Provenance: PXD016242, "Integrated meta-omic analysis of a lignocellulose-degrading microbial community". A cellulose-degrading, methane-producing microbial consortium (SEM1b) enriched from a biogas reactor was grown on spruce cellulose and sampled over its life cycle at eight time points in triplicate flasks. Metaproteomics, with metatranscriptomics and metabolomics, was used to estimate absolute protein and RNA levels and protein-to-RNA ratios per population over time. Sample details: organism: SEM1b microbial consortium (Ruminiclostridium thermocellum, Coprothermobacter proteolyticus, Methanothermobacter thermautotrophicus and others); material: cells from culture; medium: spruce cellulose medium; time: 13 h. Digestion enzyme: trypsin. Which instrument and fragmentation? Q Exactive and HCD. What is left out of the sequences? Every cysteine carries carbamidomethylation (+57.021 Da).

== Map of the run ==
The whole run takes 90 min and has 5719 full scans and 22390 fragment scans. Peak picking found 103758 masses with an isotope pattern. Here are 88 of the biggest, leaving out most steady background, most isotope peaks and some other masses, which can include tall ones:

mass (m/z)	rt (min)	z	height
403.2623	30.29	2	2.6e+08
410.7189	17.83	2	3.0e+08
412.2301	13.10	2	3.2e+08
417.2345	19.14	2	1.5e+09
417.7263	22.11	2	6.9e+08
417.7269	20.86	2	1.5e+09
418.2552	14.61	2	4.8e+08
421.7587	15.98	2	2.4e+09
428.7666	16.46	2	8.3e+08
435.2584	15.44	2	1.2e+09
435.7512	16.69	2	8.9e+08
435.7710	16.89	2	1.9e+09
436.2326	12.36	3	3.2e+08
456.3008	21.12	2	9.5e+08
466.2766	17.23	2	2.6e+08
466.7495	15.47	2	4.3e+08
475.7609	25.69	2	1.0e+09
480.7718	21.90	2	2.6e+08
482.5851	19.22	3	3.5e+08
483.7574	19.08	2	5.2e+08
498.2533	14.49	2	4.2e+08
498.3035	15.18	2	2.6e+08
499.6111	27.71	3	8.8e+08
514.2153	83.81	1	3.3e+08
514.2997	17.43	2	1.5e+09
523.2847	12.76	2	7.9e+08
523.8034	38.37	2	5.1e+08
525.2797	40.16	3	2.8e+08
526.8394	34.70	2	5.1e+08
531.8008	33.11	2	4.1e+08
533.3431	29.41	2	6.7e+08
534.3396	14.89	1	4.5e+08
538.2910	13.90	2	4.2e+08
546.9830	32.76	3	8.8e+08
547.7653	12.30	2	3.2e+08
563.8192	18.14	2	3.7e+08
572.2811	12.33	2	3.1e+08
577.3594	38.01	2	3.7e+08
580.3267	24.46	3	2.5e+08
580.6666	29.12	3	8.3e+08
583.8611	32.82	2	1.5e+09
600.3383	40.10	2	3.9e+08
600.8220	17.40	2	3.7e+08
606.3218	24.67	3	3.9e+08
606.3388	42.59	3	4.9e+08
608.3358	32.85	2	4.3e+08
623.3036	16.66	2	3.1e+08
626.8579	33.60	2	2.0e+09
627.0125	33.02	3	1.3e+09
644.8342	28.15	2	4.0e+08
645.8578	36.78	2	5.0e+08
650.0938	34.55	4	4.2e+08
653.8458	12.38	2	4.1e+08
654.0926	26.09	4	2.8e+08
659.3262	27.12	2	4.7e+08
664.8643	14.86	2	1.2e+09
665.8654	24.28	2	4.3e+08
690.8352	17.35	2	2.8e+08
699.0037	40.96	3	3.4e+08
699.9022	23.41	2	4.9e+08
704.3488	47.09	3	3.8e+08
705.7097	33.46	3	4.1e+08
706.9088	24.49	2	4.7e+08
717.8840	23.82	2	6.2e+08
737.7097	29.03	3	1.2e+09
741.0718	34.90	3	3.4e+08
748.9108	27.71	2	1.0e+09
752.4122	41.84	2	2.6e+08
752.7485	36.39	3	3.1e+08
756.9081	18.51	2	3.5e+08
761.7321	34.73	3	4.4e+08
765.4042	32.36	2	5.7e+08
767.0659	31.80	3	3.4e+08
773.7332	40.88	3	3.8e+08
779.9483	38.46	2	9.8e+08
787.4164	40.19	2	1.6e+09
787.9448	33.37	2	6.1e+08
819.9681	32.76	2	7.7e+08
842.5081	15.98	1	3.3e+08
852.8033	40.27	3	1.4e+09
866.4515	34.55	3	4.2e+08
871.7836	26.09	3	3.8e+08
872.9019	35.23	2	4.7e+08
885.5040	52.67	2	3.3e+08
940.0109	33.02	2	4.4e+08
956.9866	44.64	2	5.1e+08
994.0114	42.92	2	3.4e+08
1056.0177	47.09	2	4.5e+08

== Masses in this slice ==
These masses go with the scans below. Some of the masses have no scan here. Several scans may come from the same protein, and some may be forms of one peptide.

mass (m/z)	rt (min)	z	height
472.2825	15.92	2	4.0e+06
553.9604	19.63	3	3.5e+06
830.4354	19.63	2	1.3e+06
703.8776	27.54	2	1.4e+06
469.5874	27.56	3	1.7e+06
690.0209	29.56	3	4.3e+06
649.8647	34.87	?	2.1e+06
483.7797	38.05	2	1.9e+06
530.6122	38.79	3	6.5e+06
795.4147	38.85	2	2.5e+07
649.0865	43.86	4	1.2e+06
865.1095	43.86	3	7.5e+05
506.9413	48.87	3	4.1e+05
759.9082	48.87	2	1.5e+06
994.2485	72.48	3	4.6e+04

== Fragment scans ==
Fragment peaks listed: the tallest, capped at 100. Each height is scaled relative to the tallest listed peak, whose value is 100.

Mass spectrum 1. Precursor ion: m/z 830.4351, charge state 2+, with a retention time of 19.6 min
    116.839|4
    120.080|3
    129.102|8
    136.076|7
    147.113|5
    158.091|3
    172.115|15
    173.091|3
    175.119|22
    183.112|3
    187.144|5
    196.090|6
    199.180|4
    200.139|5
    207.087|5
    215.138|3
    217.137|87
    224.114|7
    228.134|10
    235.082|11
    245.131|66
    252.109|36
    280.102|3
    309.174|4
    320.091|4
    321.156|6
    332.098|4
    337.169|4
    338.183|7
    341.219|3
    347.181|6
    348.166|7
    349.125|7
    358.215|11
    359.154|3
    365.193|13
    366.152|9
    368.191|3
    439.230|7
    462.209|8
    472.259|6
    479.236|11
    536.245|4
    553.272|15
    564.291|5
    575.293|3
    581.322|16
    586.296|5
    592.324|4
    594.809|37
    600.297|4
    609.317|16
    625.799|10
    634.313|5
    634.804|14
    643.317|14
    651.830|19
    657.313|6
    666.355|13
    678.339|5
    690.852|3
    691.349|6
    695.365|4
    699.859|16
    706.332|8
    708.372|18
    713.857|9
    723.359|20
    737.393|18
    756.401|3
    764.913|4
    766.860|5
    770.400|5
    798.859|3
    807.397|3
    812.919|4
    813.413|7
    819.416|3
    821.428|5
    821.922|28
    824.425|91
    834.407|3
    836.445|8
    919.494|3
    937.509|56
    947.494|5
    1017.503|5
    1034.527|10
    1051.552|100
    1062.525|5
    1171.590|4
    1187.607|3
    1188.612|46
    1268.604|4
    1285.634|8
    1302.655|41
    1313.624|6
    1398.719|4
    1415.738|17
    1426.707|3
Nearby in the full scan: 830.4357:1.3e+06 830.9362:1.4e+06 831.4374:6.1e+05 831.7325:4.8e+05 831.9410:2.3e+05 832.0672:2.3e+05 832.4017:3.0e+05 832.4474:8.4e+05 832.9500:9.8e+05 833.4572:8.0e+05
Interpreted peaks: 175.119 -> y1 +R, 338.183 -> y2 +Y, 439.230 -> y3 +T, 553.272 -> y4 +N, 666.355 -> y5 +L, 737.393 -> y6 +A, 824.425 -> y7 +S, 937.509 -> y8 +I, 1051.552 -> y9 +N, 1188.612 -> y10 +H, 594.809 -> y10^2+, 1302.655 -> y11 +N, 651.830 -> y11^2+, 1415.738 -> y12 +I, 708.372 -> y12^2+, 764.913 -> y13^2+ +I, 245.131 -> b2 +MI, 358.215 -> b3 +I, 472.259 -> b4 +N, 609.317 -> b5 +H, 723.359 -> b6 +N, 836.445 -> b7 +I, 158.091 -> y1-NH3, 321.156 -> y2-NH3, 536.245 -> y4-NH3, 807.397 -> y7-NH3, 919.494 -> y8-H2O, 1034.527 -> y9-NH3, 1171.590 -> y10-NH3, 586.296 -> y10-NH3^2+, 1285.634 -> y11-NH3, 643.317 -> y11-NH3^2+, 1398.719 -> y12-NH3, 699.859 -> y12-NH3^2+, 756.401 -> y13-NH3^2+, 706.332 -> b6-NH3, 819.416 -> b7-NH3, 217.137 -> a2, 581.322 -> a5, 695.365 -> a6, 821.428 -> prec-H2O^2+, 821.922 -> prec-NH3^2+, 200.139 -> internal IN-CO, 224.114 -> internal NH-CO, 228.134 -> internal IN, 252.109 -> internal NH, 341.219 -> internal IIN, 365.193 -> internal INH, 366.152 -> internal NHN, 479.236 -> internal INHN, 136.076 -> imm. Y
Best candidate: MIINHNISALNTYR
Confidence: 0.99

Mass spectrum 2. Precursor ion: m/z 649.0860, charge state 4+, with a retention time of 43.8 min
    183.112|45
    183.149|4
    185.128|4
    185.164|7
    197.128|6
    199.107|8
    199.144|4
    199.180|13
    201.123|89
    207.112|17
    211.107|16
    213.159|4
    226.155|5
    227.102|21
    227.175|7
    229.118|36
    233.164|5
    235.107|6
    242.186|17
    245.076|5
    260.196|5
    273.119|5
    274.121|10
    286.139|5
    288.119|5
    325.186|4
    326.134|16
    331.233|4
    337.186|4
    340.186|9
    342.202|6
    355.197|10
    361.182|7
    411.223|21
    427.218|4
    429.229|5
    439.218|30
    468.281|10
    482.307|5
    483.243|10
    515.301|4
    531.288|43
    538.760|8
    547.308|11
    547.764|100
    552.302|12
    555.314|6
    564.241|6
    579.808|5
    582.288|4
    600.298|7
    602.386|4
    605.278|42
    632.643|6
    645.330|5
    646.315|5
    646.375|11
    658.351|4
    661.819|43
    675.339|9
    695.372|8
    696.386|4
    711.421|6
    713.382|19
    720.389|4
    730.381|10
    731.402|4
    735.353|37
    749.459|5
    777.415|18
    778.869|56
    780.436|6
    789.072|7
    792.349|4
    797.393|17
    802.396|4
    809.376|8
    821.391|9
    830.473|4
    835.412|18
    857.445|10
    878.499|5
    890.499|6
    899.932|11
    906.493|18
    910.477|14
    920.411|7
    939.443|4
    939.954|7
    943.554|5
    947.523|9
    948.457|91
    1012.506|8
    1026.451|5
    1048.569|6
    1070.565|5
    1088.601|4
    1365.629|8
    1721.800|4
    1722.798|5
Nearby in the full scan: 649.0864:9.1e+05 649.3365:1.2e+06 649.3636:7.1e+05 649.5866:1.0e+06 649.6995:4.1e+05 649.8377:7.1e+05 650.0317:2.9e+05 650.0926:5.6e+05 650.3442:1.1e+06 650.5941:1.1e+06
Interpreted peaks: 361.182 -> y3 +ADR, 531.288 -> y5 +GI, 646.315 -> y6 +D, 809.376 -> y7 +Y, 483.243 -> y8^2+ +R, 547.764 -> y9^2+ +E, 605.278 -> y10^2+ +D, 661.819 -> y11^2+ +L, 735.353 -> y12^2+ +F, 778.869 -> y13^2+ +S, 835.412 -> y14^2+ +I, 899.932 -> y15^2+ +E, 948.457 -> y16^2+ +P, 632.643 -> y16^3+, 1012.506 -> y17^2+ +K, 675.339 -> y17^3+, 789.072 -> y20^3+ +DLL, 229.118 -> b2 +EV, 273.119 -> y2-NH3, 792.349 -> y7-NH3, 538.760 -> y9-H2O^2+, 939.954 -> y16-NH3^2+, 211.107 -> b2-H2O, 326.134 -> b3-H2O, 439.218 -> b4-H2O, 552.302 -> b5-H2O, 906.493 -> b8-H2O, 201.123 -> a2, 185.128 -> internal IA, 199.107 -> internal PE-CO, 199.180 -> internal LL-CO, 207.112 -> internal SF-CO, 226.155 -> internal KP, 227.102 -> internal PE, 227.175 -> internal LL, 235.107 -> internal SF, 242.186 -> internal LK, 245.076 -> internal DE, 286.139 -> internal DGI, 337.186 -> internal KPE-H2O, 340.186 -> internal PEI, 342.202 -> internal DLL, 355.197 -> internal KPE, 427.218 -> internal PEIS, 468.281 -> internal LKPE, 564.241 -> internal DERY
Best candidate: EVDLLKPEISFLDERYDGIADR
Confidence: 0.99

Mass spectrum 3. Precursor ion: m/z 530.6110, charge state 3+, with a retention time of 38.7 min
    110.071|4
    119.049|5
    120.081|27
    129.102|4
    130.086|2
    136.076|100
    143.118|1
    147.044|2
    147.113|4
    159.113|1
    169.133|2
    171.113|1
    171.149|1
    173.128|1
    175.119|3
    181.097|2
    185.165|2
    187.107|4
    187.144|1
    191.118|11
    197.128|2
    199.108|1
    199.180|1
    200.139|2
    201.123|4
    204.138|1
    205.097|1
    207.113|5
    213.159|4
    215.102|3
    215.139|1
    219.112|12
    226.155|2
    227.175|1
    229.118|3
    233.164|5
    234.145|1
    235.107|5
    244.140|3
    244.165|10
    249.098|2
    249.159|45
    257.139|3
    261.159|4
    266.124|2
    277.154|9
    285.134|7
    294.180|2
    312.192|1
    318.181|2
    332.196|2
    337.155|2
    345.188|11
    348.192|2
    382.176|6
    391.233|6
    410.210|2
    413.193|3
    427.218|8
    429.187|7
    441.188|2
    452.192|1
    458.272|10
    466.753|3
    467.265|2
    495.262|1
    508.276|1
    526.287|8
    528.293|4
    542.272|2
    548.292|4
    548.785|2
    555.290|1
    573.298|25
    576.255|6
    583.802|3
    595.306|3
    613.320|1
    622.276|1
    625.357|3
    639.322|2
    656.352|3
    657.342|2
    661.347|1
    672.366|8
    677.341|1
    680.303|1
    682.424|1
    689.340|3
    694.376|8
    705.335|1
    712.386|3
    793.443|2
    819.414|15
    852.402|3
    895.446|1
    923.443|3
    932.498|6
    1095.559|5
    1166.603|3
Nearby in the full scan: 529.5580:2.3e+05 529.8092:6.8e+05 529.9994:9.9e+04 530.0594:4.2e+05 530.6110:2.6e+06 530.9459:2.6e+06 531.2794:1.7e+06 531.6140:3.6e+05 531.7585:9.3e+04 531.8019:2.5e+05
Interpreted peaks: 147.113 -> y1 +K, 244.165 -> y2 +P, 391.233 -> y3 +F, 528.293 -> y4 +H, 656.352 -> y5 +Q, 819.414 -> y6 +Y, 410.210 -> y6^2+, 932.498 -> y7 +I, 466.753 -> y7^2+, 1095.559 -> y8 +Y, 1166.603 -> y9 +A, 583.802 -> y9^2+, 657.342 -> y10^2+ +F, 277.154 -> b2 +YL, 495.262 -> b4 +FA, 129.102 -> y1-H2O, 130.086 -> y1-NH3, 226.155 -> y2-H2O, 639.322 -> y5-NH3, 249.159 -> a2, 467.265 -> a4, 191.118 -> internal FA-CO, 207.113 -> internal AY-CO, 219.112 -> internal FA, 233.164 -> internal LF-CO, 235.107 -> internal AY, 257.139 -> internal HF-CO, 261.159 -> internal LF, 266.124 -> internal QH, 285.134 -> internal HF, 332.196 -> internal LFA, 348.192 -> internal AYI, 382.176 -> internal FAY, 413.193 -> internal QHF, 429.187 -> internal YQH, 542.272 -> internal IYQH, 576.255 -> internal YQHF, 110.071 -> imm. H, 120.081 -> imm. F, 136.076 -> imm. Y
Best candidate: YLFAYIYQHFPK
Confidence: 0.99

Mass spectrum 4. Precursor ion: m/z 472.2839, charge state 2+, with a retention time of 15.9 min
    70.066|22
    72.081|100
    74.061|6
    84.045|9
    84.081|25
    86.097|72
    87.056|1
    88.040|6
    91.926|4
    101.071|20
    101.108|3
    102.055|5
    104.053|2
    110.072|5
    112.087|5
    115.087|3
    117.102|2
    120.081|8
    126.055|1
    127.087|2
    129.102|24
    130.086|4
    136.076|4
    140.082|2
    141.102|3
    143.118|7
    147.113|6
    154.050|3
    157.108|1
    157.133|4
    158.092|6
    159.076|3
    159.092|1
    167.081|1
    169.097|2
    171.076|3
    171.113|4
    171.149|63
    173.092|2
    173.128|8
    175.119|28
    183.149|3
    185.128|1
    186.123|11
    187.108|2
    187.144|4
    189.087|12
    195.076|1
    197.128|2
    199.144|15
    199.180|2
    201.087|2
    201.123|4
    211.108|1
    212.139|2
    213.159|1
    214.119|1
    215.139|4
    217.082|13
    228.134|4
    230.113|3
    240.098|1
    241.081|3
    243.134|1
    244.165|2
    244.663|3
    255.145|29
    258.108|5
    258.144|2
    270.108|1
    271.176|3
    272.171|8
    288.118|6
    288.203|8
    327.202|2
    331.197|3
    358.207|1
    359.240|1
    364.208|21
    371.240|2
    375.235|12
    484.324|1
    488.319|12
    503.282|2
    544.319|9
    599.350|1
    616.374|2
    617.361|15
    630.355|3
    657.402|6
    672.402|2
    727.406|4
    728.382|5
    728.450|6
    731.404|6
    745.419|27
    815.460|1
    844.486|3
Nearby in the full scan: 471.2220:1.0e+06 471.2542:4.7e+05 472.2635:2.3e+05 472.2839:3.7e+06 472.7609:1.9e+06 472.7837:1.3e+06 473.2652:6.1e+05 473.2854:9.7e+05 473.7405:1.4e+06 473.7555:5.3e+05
Interpreted peaks: 175.119 -> y1 +R, 288.203 -> y2 +I, 375.235 -> y3 +S, 488.319 -> y4 +I, 244.663 -> y4^2+, 617.361 -> y5 +E, 745.419 -> y6 +Q, 844.486 -> y7 +V, 199.144 -> b2 +VV, 327.202 -> b3 +Q, 157.108 -> y1-H2O, 158.092 -> y1-NH3, 271.176 -> y2-NH3, 358.207 -> y3-NH3, 599.350 -> y5-H2O, 727.406 -> y6-H2O, 364.208 -> y6-H2O^2+, 171.149 -> a2, 173.128 -> internal IS-CO, 201.123 -> internal IS, 215.139 -> internal EI-CO, 228.134 -> internal VQ, 230.113 -> internal QE-CO, 240.098 -> internal QE-H2O, 243.134 -> internal EI, 258.108 -> internal QE, 72.081 -> imm. V, 84.045 -> imm. E-H2O, 86.097 -> imm. L/I, 101.071 -> imm. Q, 102.055 -> imm. E, 112.087 -> imm. R-NH3
Best candidate: VVQEISIR
Confidence: 0.99

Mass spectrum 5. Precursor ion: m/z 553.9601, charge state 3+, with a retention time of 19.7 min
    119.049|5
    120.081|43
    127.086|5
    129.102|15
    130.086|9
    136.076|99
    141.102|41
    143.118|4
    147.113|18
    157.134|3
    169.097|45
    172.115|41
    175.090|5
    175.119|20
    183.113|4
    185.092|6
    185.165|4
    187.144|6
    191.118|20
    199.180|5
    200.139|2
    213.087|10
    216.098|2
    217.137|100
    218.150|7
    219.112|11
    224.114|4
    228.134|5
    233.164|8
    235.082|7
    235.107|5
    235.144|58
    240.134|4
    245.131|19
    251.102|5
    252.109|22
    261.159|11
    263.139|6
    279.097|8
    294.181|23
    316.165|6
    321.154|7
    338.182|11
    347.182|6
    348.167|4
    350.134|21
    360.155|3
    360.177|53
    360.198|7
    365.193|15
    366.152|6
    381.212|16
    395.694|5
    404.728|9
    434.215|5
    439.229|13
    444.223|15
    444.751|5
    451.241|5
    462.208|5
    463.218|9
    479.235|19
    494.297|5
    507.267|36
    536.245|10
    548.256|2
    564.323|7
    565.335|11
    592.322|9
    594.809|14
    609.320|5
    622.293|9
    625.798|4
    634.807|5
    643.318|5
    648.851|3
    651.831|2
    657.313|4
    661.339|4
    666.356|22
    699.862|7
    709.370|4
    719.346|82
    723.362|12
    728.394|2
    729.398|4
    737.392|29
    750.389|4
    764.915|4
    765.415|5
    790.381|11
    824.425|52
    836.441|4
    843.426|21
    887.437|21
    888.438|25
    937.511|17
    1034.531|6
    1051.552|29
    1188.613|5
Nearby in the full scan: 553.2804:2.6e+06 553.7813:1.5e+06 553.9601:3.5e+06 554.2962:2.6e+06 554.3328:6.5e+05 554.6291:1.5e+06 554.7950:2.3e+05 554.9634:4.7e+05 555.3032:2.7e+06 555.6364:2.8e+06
The same neutral mass as scan 1, at another charge and at about the same time. The peaks in common include that scan's y6, y7, y8, y9, y10, y10^2+, y11^2+ and y13^2+.
Interpreted peaks: 175.119 -> y1 +R, 338.182 -> y2 +Y, 439.229 -> y3 +T, 666.356 -> y5 +LN, 737.392 -> y6 +A, 824.425 -> y7 +S, 937.511 -> y8 +I, 1051.552 -> y9 +N, 1188.613 -> y10 +H, 594.809 -> y10^2+, 651.831 -> y11^2+ +N, 764.915 -> y13^2+ +II, 245.131 -> b2 +MI, 609.320 -> b5 +INH, 723.362 -> b6 +N, 836.441 -> b7 +I, 321.154 -> y2-NH3, 536.245 -> y4-NH3, 360.198 -> y6-H2O^2+, 1034.531 -> y9-NH3, 643.318 -> y11-NH3^2+, 699.862 -> y12-NH3^2+, 217.137 -> a2, 365.193 -> internal INH, 366.152 -> internal NHN, 479.235 -> internal INHN, 136.076 -> imm. Y, 765.415 -> y13^2+ isotope
Best candidate: MIINHNISALNTYR
Confidence: 0.99
Probable second peptide in the scan: FAPAPDFGAGR [z=2] - 219.112 -> b2, 316.165 -> b3, 507.267 -> y5, 622.293 -> y6, 719.346 -> y7, 790.381 -> y8, 887.437 -> y9

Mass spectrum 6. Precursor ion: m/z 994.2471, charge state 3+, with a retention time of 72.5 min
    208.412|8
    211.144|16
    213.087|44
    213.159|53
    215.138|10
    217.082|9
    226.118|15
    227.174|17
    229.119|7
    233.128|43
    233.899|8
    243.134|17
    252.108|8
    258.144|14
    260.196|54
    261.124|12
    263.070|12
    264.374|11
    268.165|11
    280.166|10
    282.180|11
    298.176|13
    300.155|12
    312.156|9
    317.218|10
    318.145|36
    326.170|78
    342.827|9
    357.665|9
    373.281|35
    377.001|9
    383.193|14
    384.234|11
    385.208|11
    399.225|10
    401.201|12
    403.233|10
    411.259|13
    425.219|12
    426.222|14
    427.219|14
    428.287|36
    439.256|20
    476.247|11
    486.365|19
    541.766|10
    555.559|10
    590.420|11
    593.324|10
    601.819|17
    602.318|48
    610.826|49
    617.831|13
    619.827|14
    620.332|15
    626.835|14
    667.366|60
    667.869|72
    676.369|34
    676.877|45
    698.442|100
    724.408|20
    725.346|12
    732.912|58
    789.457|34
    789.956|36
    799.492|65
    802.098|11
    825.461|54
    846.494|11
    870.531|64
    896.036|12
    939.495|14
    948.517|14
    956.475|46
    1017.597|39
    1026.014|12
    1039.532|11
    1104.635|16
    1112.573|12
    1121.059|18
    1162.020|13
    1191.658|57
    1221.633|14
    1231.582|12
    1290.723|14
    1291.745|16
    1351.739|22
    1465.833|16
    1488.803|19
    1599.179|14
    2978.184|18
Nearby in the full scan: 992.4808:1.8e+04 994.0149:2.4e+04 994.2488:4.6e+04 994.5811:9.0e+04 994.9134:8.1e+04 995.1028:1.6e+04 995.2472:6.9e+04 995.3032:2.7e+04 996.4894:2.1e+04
Interpreted peaks: 260.196 -> y2 +LK, 373.281 -> y3 +I, 486.365 -> y4 +L, 698.442 -> y6 +PD, 799.492 -> y7 +T, 870.531 -> y8 +A, 1017.597 -> y9 +F, 1104.635 -> y10 +S, 1191.658 -> y11 +S, 1290.723 -> y12 +V, 213.159 -> b2 +LV, 825.461 -> b7, 619.827 -> b11^2+, 1351.739 -> b12 +L, 676.369 -> b12^2+, 732.912 -> b13^2+ +L, 789.457 -> b14^2+ +L, 1221.633 -> b11-NH3, 610.826 -> b11-H2O^2+, 667.366 -> b12-H2O^2+, 724.408 -> b13-NH3^2+, 211.144 -> internal LP, 213.087 -> internal PD, 226.118 -> internal PQ, 227.174 -> internal LL, 229.119 -> internal DL, 326.170 -> internal PDL, 427.219 -> internal TPDL, 439.256 -> internal PDLI, 620.332 -> b11^2+ isotope, 667.869 -> b12-H2O^2+ isotope, 676.877 -> b12^2+ isotope, 789.956 -> b14^2+ isotope
Best candidate: LVTNFHLPQTSLLLLVSSFATPDLILK
Confidence: 0.99

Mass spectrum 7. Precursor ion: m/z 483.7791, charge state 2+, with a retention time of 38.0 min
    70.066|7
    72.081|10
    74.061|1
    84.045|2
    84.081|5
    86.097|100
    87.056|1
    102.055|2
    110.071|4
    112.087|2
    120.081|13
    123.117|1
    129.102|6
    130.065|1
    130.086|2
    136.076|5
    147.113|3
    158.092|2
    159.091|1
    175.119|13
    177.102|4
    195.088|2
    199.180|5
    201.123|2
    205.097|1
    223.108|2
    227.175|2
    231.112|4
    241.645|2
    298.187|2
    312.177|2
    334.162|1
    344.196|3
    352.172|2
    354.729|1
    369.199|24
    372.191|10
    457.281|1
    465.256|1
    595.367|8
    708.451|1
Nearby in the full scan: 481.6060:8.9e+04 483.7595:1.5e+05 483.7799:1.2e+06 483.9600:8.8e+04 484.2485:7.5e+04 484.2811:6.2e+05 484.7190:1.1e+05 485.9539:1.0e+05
Interpreted peaks: 175.119 -> y1 +R, 312.177 -> y2 +H, 369.199 -> y3 +G, 241.645 -> y4^2+ +L, 595.367 -> y5 +L, 298.187 -> y5^2+, 708.451 -> y6 +L, 354.729 -> y6^2+, 372.191 -> b3 +[Gln->pyro-Glu]-QFL, 158.092 -> y1-NH3, 352.172 -> y3-NH3, 465.256 -> y4-NH3, 84.045 -> a1, 231.112 -> a2, 344.196 -> a3, 195.088 -> internal GH, 199.180 -> internal LL-CO, 227.175 -> internal LL, 86.097 -> imm. L/I, 110.071 -> imm. H, 112.087 -> imm. R-NH3, 120.081 -> imm. F
Best candidate: [Gln->pyro-Glu]-QFLLLGHR
Confidence: 0.99

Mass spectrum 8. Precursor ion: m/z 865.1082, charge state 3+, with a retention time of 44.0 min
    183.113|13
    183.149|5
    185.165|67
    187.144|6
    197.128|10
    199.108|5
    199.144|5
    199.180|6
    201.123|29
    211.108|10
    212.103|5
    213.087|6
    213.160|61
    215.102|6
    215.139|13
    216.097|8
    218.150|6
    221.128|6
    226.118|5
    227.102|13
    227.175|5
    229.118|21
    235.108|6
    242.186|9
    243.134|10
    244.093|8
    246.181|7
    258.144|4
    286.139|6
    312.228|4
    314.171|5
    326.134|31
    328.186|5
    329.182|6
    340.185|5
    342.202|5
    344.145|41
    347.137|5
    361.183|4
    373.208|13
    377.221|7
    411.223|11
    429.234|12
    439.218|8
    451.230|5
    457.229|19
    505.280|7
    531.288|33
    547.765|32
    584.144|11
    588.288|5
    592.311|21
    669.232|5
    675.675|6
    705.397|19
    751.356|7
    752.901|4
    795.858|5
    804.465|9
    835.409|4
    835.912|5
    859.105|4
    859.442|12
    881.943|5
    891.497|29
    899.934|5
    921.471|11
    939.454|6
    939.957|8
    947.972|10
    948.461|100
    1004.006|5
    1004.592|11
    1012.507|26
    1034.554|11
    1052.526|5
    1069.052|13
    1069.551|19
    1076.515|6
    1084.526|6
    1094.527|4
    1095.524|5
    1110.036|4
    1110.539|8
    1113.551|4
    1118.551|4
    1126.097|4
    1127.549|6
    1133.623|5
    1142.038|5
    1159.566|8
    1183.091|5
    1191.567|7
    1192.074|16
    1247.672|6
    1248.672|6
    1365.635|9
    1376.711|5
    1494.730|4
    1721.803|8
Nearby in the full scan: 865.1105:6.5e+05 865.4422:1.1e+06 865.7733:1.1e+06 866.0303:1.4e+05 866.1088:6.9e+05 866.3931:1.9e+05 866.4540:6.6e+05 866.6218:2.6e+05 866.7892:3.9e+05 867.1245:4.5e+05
The same neutral mass as scan 2, at another charge and at about the same time. Shared peaks include that scan's b2, y3, y5, y9^2+, y14^2+, y15^2+, y16^2+ and y17^2+.
Interpreted peaks: 361.183 -> y3 +ADR, 531.288 -> y5 +GI, 1094.527 -> y9, 547.765 -> y9^2+, 835.409 -> y14^2+, 899.934 -> y15^2+ +E, 948.461 -> y16^2+ +P, 1012.507 -> y17^2+ +K, 1069.052 -> y18^2+ +L, 229.118 -> b2 +EV, 344.145 -> b3 +D, 457.229 -> b4 +L, 1076.515 -> y9-H2O, 939.454 -> y16-H2O^2+, 211.108 -> b2-H2O, 326.134 -> b3-H2O, 439.218 -> b4-H2O, 201.123 -> a2, 429.234 -> a4, 859.105 -> prec-H2O^3+, 286.139 -> internal DGI, 328.186 -> internal VDL, 340.185 -> internal PEI, 342.202 -> internal DLL, 835.912 -> y14^2+ isotope, 859.442 -> prec-H2O^3+ isotope, 939.957 -> y16-H2O^2+ isotope, 1069.551 -> y18^2+ isotope, 1095.524 -> y9 isotope
Best candidate: EVDLLKPEISFLDERYDGIADR
Confidence: 0.90

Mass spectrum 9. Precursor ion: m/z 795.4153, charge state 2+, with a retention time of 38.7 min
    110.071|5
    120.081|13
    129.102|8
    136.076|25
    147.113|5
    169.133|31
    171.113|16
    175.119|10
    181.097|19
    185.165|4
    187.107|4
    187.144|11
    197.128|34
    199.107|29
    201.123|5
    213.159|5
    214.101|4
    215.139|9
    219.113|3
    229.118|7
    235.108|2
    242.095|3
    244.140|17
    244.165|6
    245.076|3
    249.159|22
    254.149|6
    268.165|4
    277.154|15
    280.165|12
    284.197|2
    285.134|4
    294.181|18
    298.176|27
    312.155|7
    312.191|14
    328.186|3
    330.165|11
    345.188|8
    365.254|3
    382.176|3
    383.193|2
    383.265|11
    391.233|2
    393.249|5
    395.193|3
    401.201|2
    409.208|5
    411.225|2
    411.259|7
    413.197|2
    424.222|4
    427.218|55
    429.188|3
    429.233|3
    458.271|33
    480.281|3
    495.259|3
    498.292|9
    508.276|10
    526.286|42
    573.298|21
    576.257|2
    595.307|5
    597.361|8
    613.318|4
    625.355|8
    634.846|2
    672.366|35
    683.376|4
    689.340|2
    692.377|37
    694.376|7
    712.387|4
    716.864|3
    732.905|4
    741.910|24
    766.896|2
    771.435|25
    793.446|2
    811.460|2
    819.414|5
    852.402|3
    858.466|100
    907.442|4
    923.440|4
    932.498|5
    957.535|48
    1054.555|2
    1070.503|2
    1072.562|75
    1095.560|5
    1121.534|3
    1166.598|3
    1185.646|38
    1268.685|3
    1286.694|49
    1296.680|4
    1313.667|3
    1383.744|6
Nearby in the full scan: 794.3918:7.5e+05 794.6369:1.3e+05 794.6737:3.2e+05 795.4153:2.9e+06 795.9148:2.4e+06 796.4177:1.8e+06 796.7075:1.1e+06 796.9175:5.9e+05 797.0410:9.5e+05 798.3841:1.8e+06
Same neutral mass as scan 3, in a different charge state and at about the same time. Recurring here: that scan's b4, y1, y2, y3, y6, y7, y8 and y9.
Interpreted peaks: 147.113 -> y1 +K, 244.165 -> y2 +P, 391.233 -> y3 +F, 819.414 -> y6 +YQH, 932.498 -> y7 +I, 1095.560 -> y8 +Y, 1166.598 -> y9 +A, 1313.667 -> y10 +F, 277.154 -> b2 +YL, 424.222 -> b3 +F, 495.259 -> b4 +A, 129.102 -> y1-H2O, 249.159 -> a2, 110.071 -> imm. H, 120.081 -> imm. F, 136.076 -> imm. Y
Best candidate: YLFAYIYQHFPK
Confidence: 0.90

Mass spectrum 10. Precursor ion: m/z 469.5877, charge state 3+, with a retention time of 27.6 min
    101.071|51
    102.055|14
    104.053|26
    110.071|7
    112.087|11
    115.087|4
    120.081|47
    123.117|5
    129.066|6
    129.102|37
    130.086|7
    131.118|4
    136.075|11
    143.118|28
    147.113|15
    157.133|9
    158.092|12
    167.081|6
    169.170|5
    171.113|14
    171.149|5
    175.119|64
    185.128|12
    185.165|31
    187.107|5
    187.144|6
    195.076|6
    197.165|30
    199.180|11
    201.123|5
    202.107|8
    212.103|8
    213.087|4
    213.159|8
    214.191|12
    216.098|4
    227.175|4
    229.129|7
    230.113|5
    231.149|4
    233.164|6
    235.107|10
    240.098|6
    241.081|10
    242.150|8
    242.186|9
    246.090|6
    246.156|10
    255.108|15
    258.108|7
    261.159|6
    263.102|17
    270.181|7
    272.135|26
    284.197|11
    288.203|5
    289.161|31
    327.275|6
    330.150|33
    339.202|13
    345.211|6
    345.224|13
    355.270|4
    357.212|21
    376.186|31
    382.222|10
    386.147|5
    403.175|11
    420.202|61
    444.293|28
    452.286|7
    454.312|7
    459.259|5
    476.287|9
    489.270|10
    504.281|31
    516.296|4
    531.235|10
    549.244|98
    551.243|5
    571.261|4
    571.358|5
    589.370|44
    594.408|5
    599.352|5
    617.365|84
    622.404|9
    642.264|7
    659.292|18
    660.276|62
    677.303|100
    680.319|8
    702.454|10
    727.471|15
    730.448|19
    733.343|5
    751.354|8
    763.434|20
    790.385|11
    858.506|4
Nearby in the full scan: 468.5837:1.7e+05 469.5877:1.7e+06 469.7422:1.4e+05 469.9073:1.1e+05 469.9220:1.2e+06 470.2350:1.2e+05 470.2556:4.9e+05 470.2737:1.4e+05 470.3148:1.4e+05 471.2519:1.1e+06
Interpreted peaks: 175.119 -> y1 +R, 289.161 -> y2 +N, 420.202 -> y3 +M, 549.244 -> y4 +E, 677.303 -> y5 +Q, 790.385 -> y6 +I, 242.186 -> b2 +KL, 357.212 -> b3 +D, 504.281 -> b4 +F, 617.365 -> b5 +L, 730.448 -> b6 +I, 858.506 -> b7 +Q, 158.092 -> y1-NH3, 272.135 -> y2-NH3, 403.175 -> y3-NH3, 531.235 -> y4-H2O, 659.292 -> y5-H2O, 660.276 -> y5-NH3, 330.150 -> y5-H2O^2+, 339.202 -> b3-H2O, 599.352 -> b5-H2O, 214.191 -> a2, 476.287 -> a4, 589.370 -> a5, 702.454 -> a6, 199.180 -> internal LI-CO, 227.175 -> internal LI, 230.113 -> internal QE-CO, 233.164 -> internal FL-CO, 235.107 -> internal DF-CO, 240.098 -> internal QE-H2O, 242.150 -> internal IQ, 246.090 -> internal MN, 258.108 -> internal QE, 261.159 -> internal FL, 263.102 -> internal DF, 376.186 -> internal LDF, 489.270 -> internal LDFL, 101.071 -> imm. Q, 102.055 -> imm. E, 104.053 -> imm. M, 112.087 -> imm. R-NH3, 120.081 -> imm. F
Best candidate: KLDFLIQEMNR
Confidence: 0.85
Lower-ranked matches: KLDFLLQEMNR (prob. 0.05); KLDFILQEMNR (prob. 0.05)
Leucine and isoleucine cannot be told apart here.

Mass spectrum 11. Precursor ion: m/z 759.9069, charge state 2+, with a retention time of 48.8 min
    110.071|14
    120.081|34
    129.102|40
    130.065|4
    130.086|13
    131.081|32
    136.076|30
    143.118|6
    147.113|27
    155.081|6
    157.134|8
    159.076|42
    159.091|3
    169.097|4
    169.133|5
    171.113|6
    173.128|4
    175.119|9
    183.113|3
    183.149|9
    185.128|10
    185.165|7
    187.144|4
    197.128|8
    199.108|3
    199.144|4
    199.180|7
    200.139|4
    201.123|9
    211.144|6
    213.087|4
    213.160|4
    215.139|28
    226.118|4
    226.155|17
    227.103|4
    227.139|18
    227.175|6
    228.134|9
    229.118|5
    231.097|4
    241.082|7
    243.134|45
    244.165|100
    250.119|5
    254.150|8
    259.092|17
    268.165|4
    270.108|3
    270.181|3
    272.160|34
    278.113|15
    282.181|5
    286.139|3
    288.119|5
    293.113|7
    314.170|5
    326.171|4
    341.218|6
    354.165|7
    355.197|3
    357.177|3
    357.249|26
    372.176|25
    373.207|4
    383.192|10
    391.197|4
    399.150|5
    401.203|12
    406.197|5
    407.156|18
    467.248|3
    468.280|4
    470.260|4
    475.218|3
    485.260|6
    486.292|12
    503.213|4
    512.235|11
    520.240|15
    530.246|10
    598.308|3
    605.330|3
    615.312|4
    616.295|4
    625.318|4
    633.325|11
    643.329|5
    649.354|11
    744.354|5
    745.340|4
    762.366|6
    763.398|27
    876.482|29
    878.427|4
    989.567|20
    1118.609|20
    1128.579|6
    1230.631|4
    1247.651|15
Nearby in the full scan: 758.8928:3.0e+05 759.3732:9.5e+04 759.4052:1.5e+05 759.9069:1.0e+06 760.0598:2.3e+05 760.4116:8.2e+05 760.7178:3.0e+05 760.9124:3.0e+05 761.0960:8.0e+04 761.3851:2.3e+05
Interpreted peaks: 147.113 -> y1 +K, 244.165 -> y2 +P, 357.249 -> y3 +L, 486.292 -> y4 +E, 649.354 -> y5 +Y, 763.398 -> y6 +N, 876.482 -> y7 +L, 989.567 -> y8 +L, 1118.609 -> y9 +E, 1247.651 -> y10 +E, 159.076 -> b2 +SA, 272.160 -> b3 +L, 401.203 -> b4 +E, 530.246 -> b5 +E, 643.329 -> b6 +L, 129.102 -> y1-H2O, 130.086 -> y1-NH3, 226.155 -> y2-H2O, 227.139 -> y2-NH3, 468.280 -> y4-H2O, 1230.631 -> y10-NH3, 254.150 -> b3-H2O, 383.192 -> b4-H2O, 512.235 -> b5-H2O, 625.318 -> b6-H2O, 131.081 -> a2, 373.207 -> a4, 157.134 -> internal AL-CO, 183.149 -> internal LP-CO, 185.128 -> internal AL, 199.180 -> internal LL-CO, 200.139 -> internal LN-CO, 211.144 -> internal LP, 215.139 -> internal LE-CO, 227.175 -> internal LL, 228.134 -> internal LN, 231.097 -> internal EE-CO, 241.082 -> internal EE-H2O, 243.134 -> internal LE, 250.119 -> internal NY-CO, 259.092 -> internal EE, 278.113 -> internal NY, 293.113 -> internal YE, 314.170 -> internal ALE, 341.218 -> internal LLN, 354.165 -> internal LEE-H2O, 372.176 -> internal LEE, 391.197 -> internal LNY, 406.197 -> internal YEL, 407.156 -> internal NYE, 470.260 -> internal ELLN, 485.260 -> internal LEEL, 520.240 -> internal LNYE, 136.076 -> imm. Y
Best candidate: SALEELLNYELPK
Confidence: 0.99

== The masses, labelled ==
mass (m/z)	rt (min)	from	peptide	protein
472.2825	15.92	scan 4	VVQEISIR	YicC-like domain-containing protein (A3DF20)
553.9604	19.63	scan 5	MIINHNISALNTYR	fla
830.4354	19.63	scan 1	MIINHNISALNTYR	fla
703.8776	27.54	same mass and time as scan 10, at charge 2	KLDFLIQEMNR	YicC-like domain-containing protein (A3DF20)
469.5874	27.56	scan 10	KLDFLIQEMNR	YicC-like domain-containing protein (A3DF20)
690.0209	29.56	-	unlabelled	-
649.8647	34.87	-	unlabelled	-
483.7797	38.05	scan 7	[Gln->pyro-Glu]-QFLLLGHR	Glycerophosphoryl diester phosphodiesterase, putative (B5Y787)
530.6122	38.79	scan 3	YLFAYIYQHFPK	Glycerophosphoryl diester phosphodiesterase, putative (B5Y787)
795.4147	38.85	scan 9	YLFAYIYQHFPK	Glycerophosphoryl diester phosphodiesterase, putative (B5Y787)
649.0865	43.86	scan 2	EVDLLKPEISFLDERYDGIADR	Glycerophosphoryl diester phosphodiesterase, putative (B5Y787)
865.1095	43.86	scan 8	EVDLLKPEISFLDERYDGIADR	Glycerophosphoryl diester phosphodiesterase, putative (B5Y787)
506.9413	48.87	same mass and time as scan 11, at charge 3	SALEELLNYELPK	queA
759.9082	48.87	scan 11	SALEELLNYELPK	queA
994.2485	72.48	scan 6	LVTNFHLPQTSLLLLVSSFATPDLILK	queA

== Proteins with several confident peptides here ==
- Scans 2, 3, 7, 8 and 9: 3 peptides of Glycerophosphoryl diester phosphodiesterase, putative (COPRO5265_0267, B5Y787, Coprothermobacter proteolyticus). These scans cover residues 7-14, 149-160 and 168-189 of its 325 residues.
- Scans 4 and 10: 2 peptides of YicC-like domain-containing protein (Cthe_1317, A3DF20, Acetivibrio thermocellus). These scans cover residues 169-176 and 248-258 of its 294 residues.
- Scans 6 and 11: 2 peptides of S-adenosylmethionine:tRNA ribosyltransferase-isomerase (queA, B5Y8Y4, Coprothermobacter proteolyticus). These scans cover residues 5-17 and 295-321 of its 343 residues.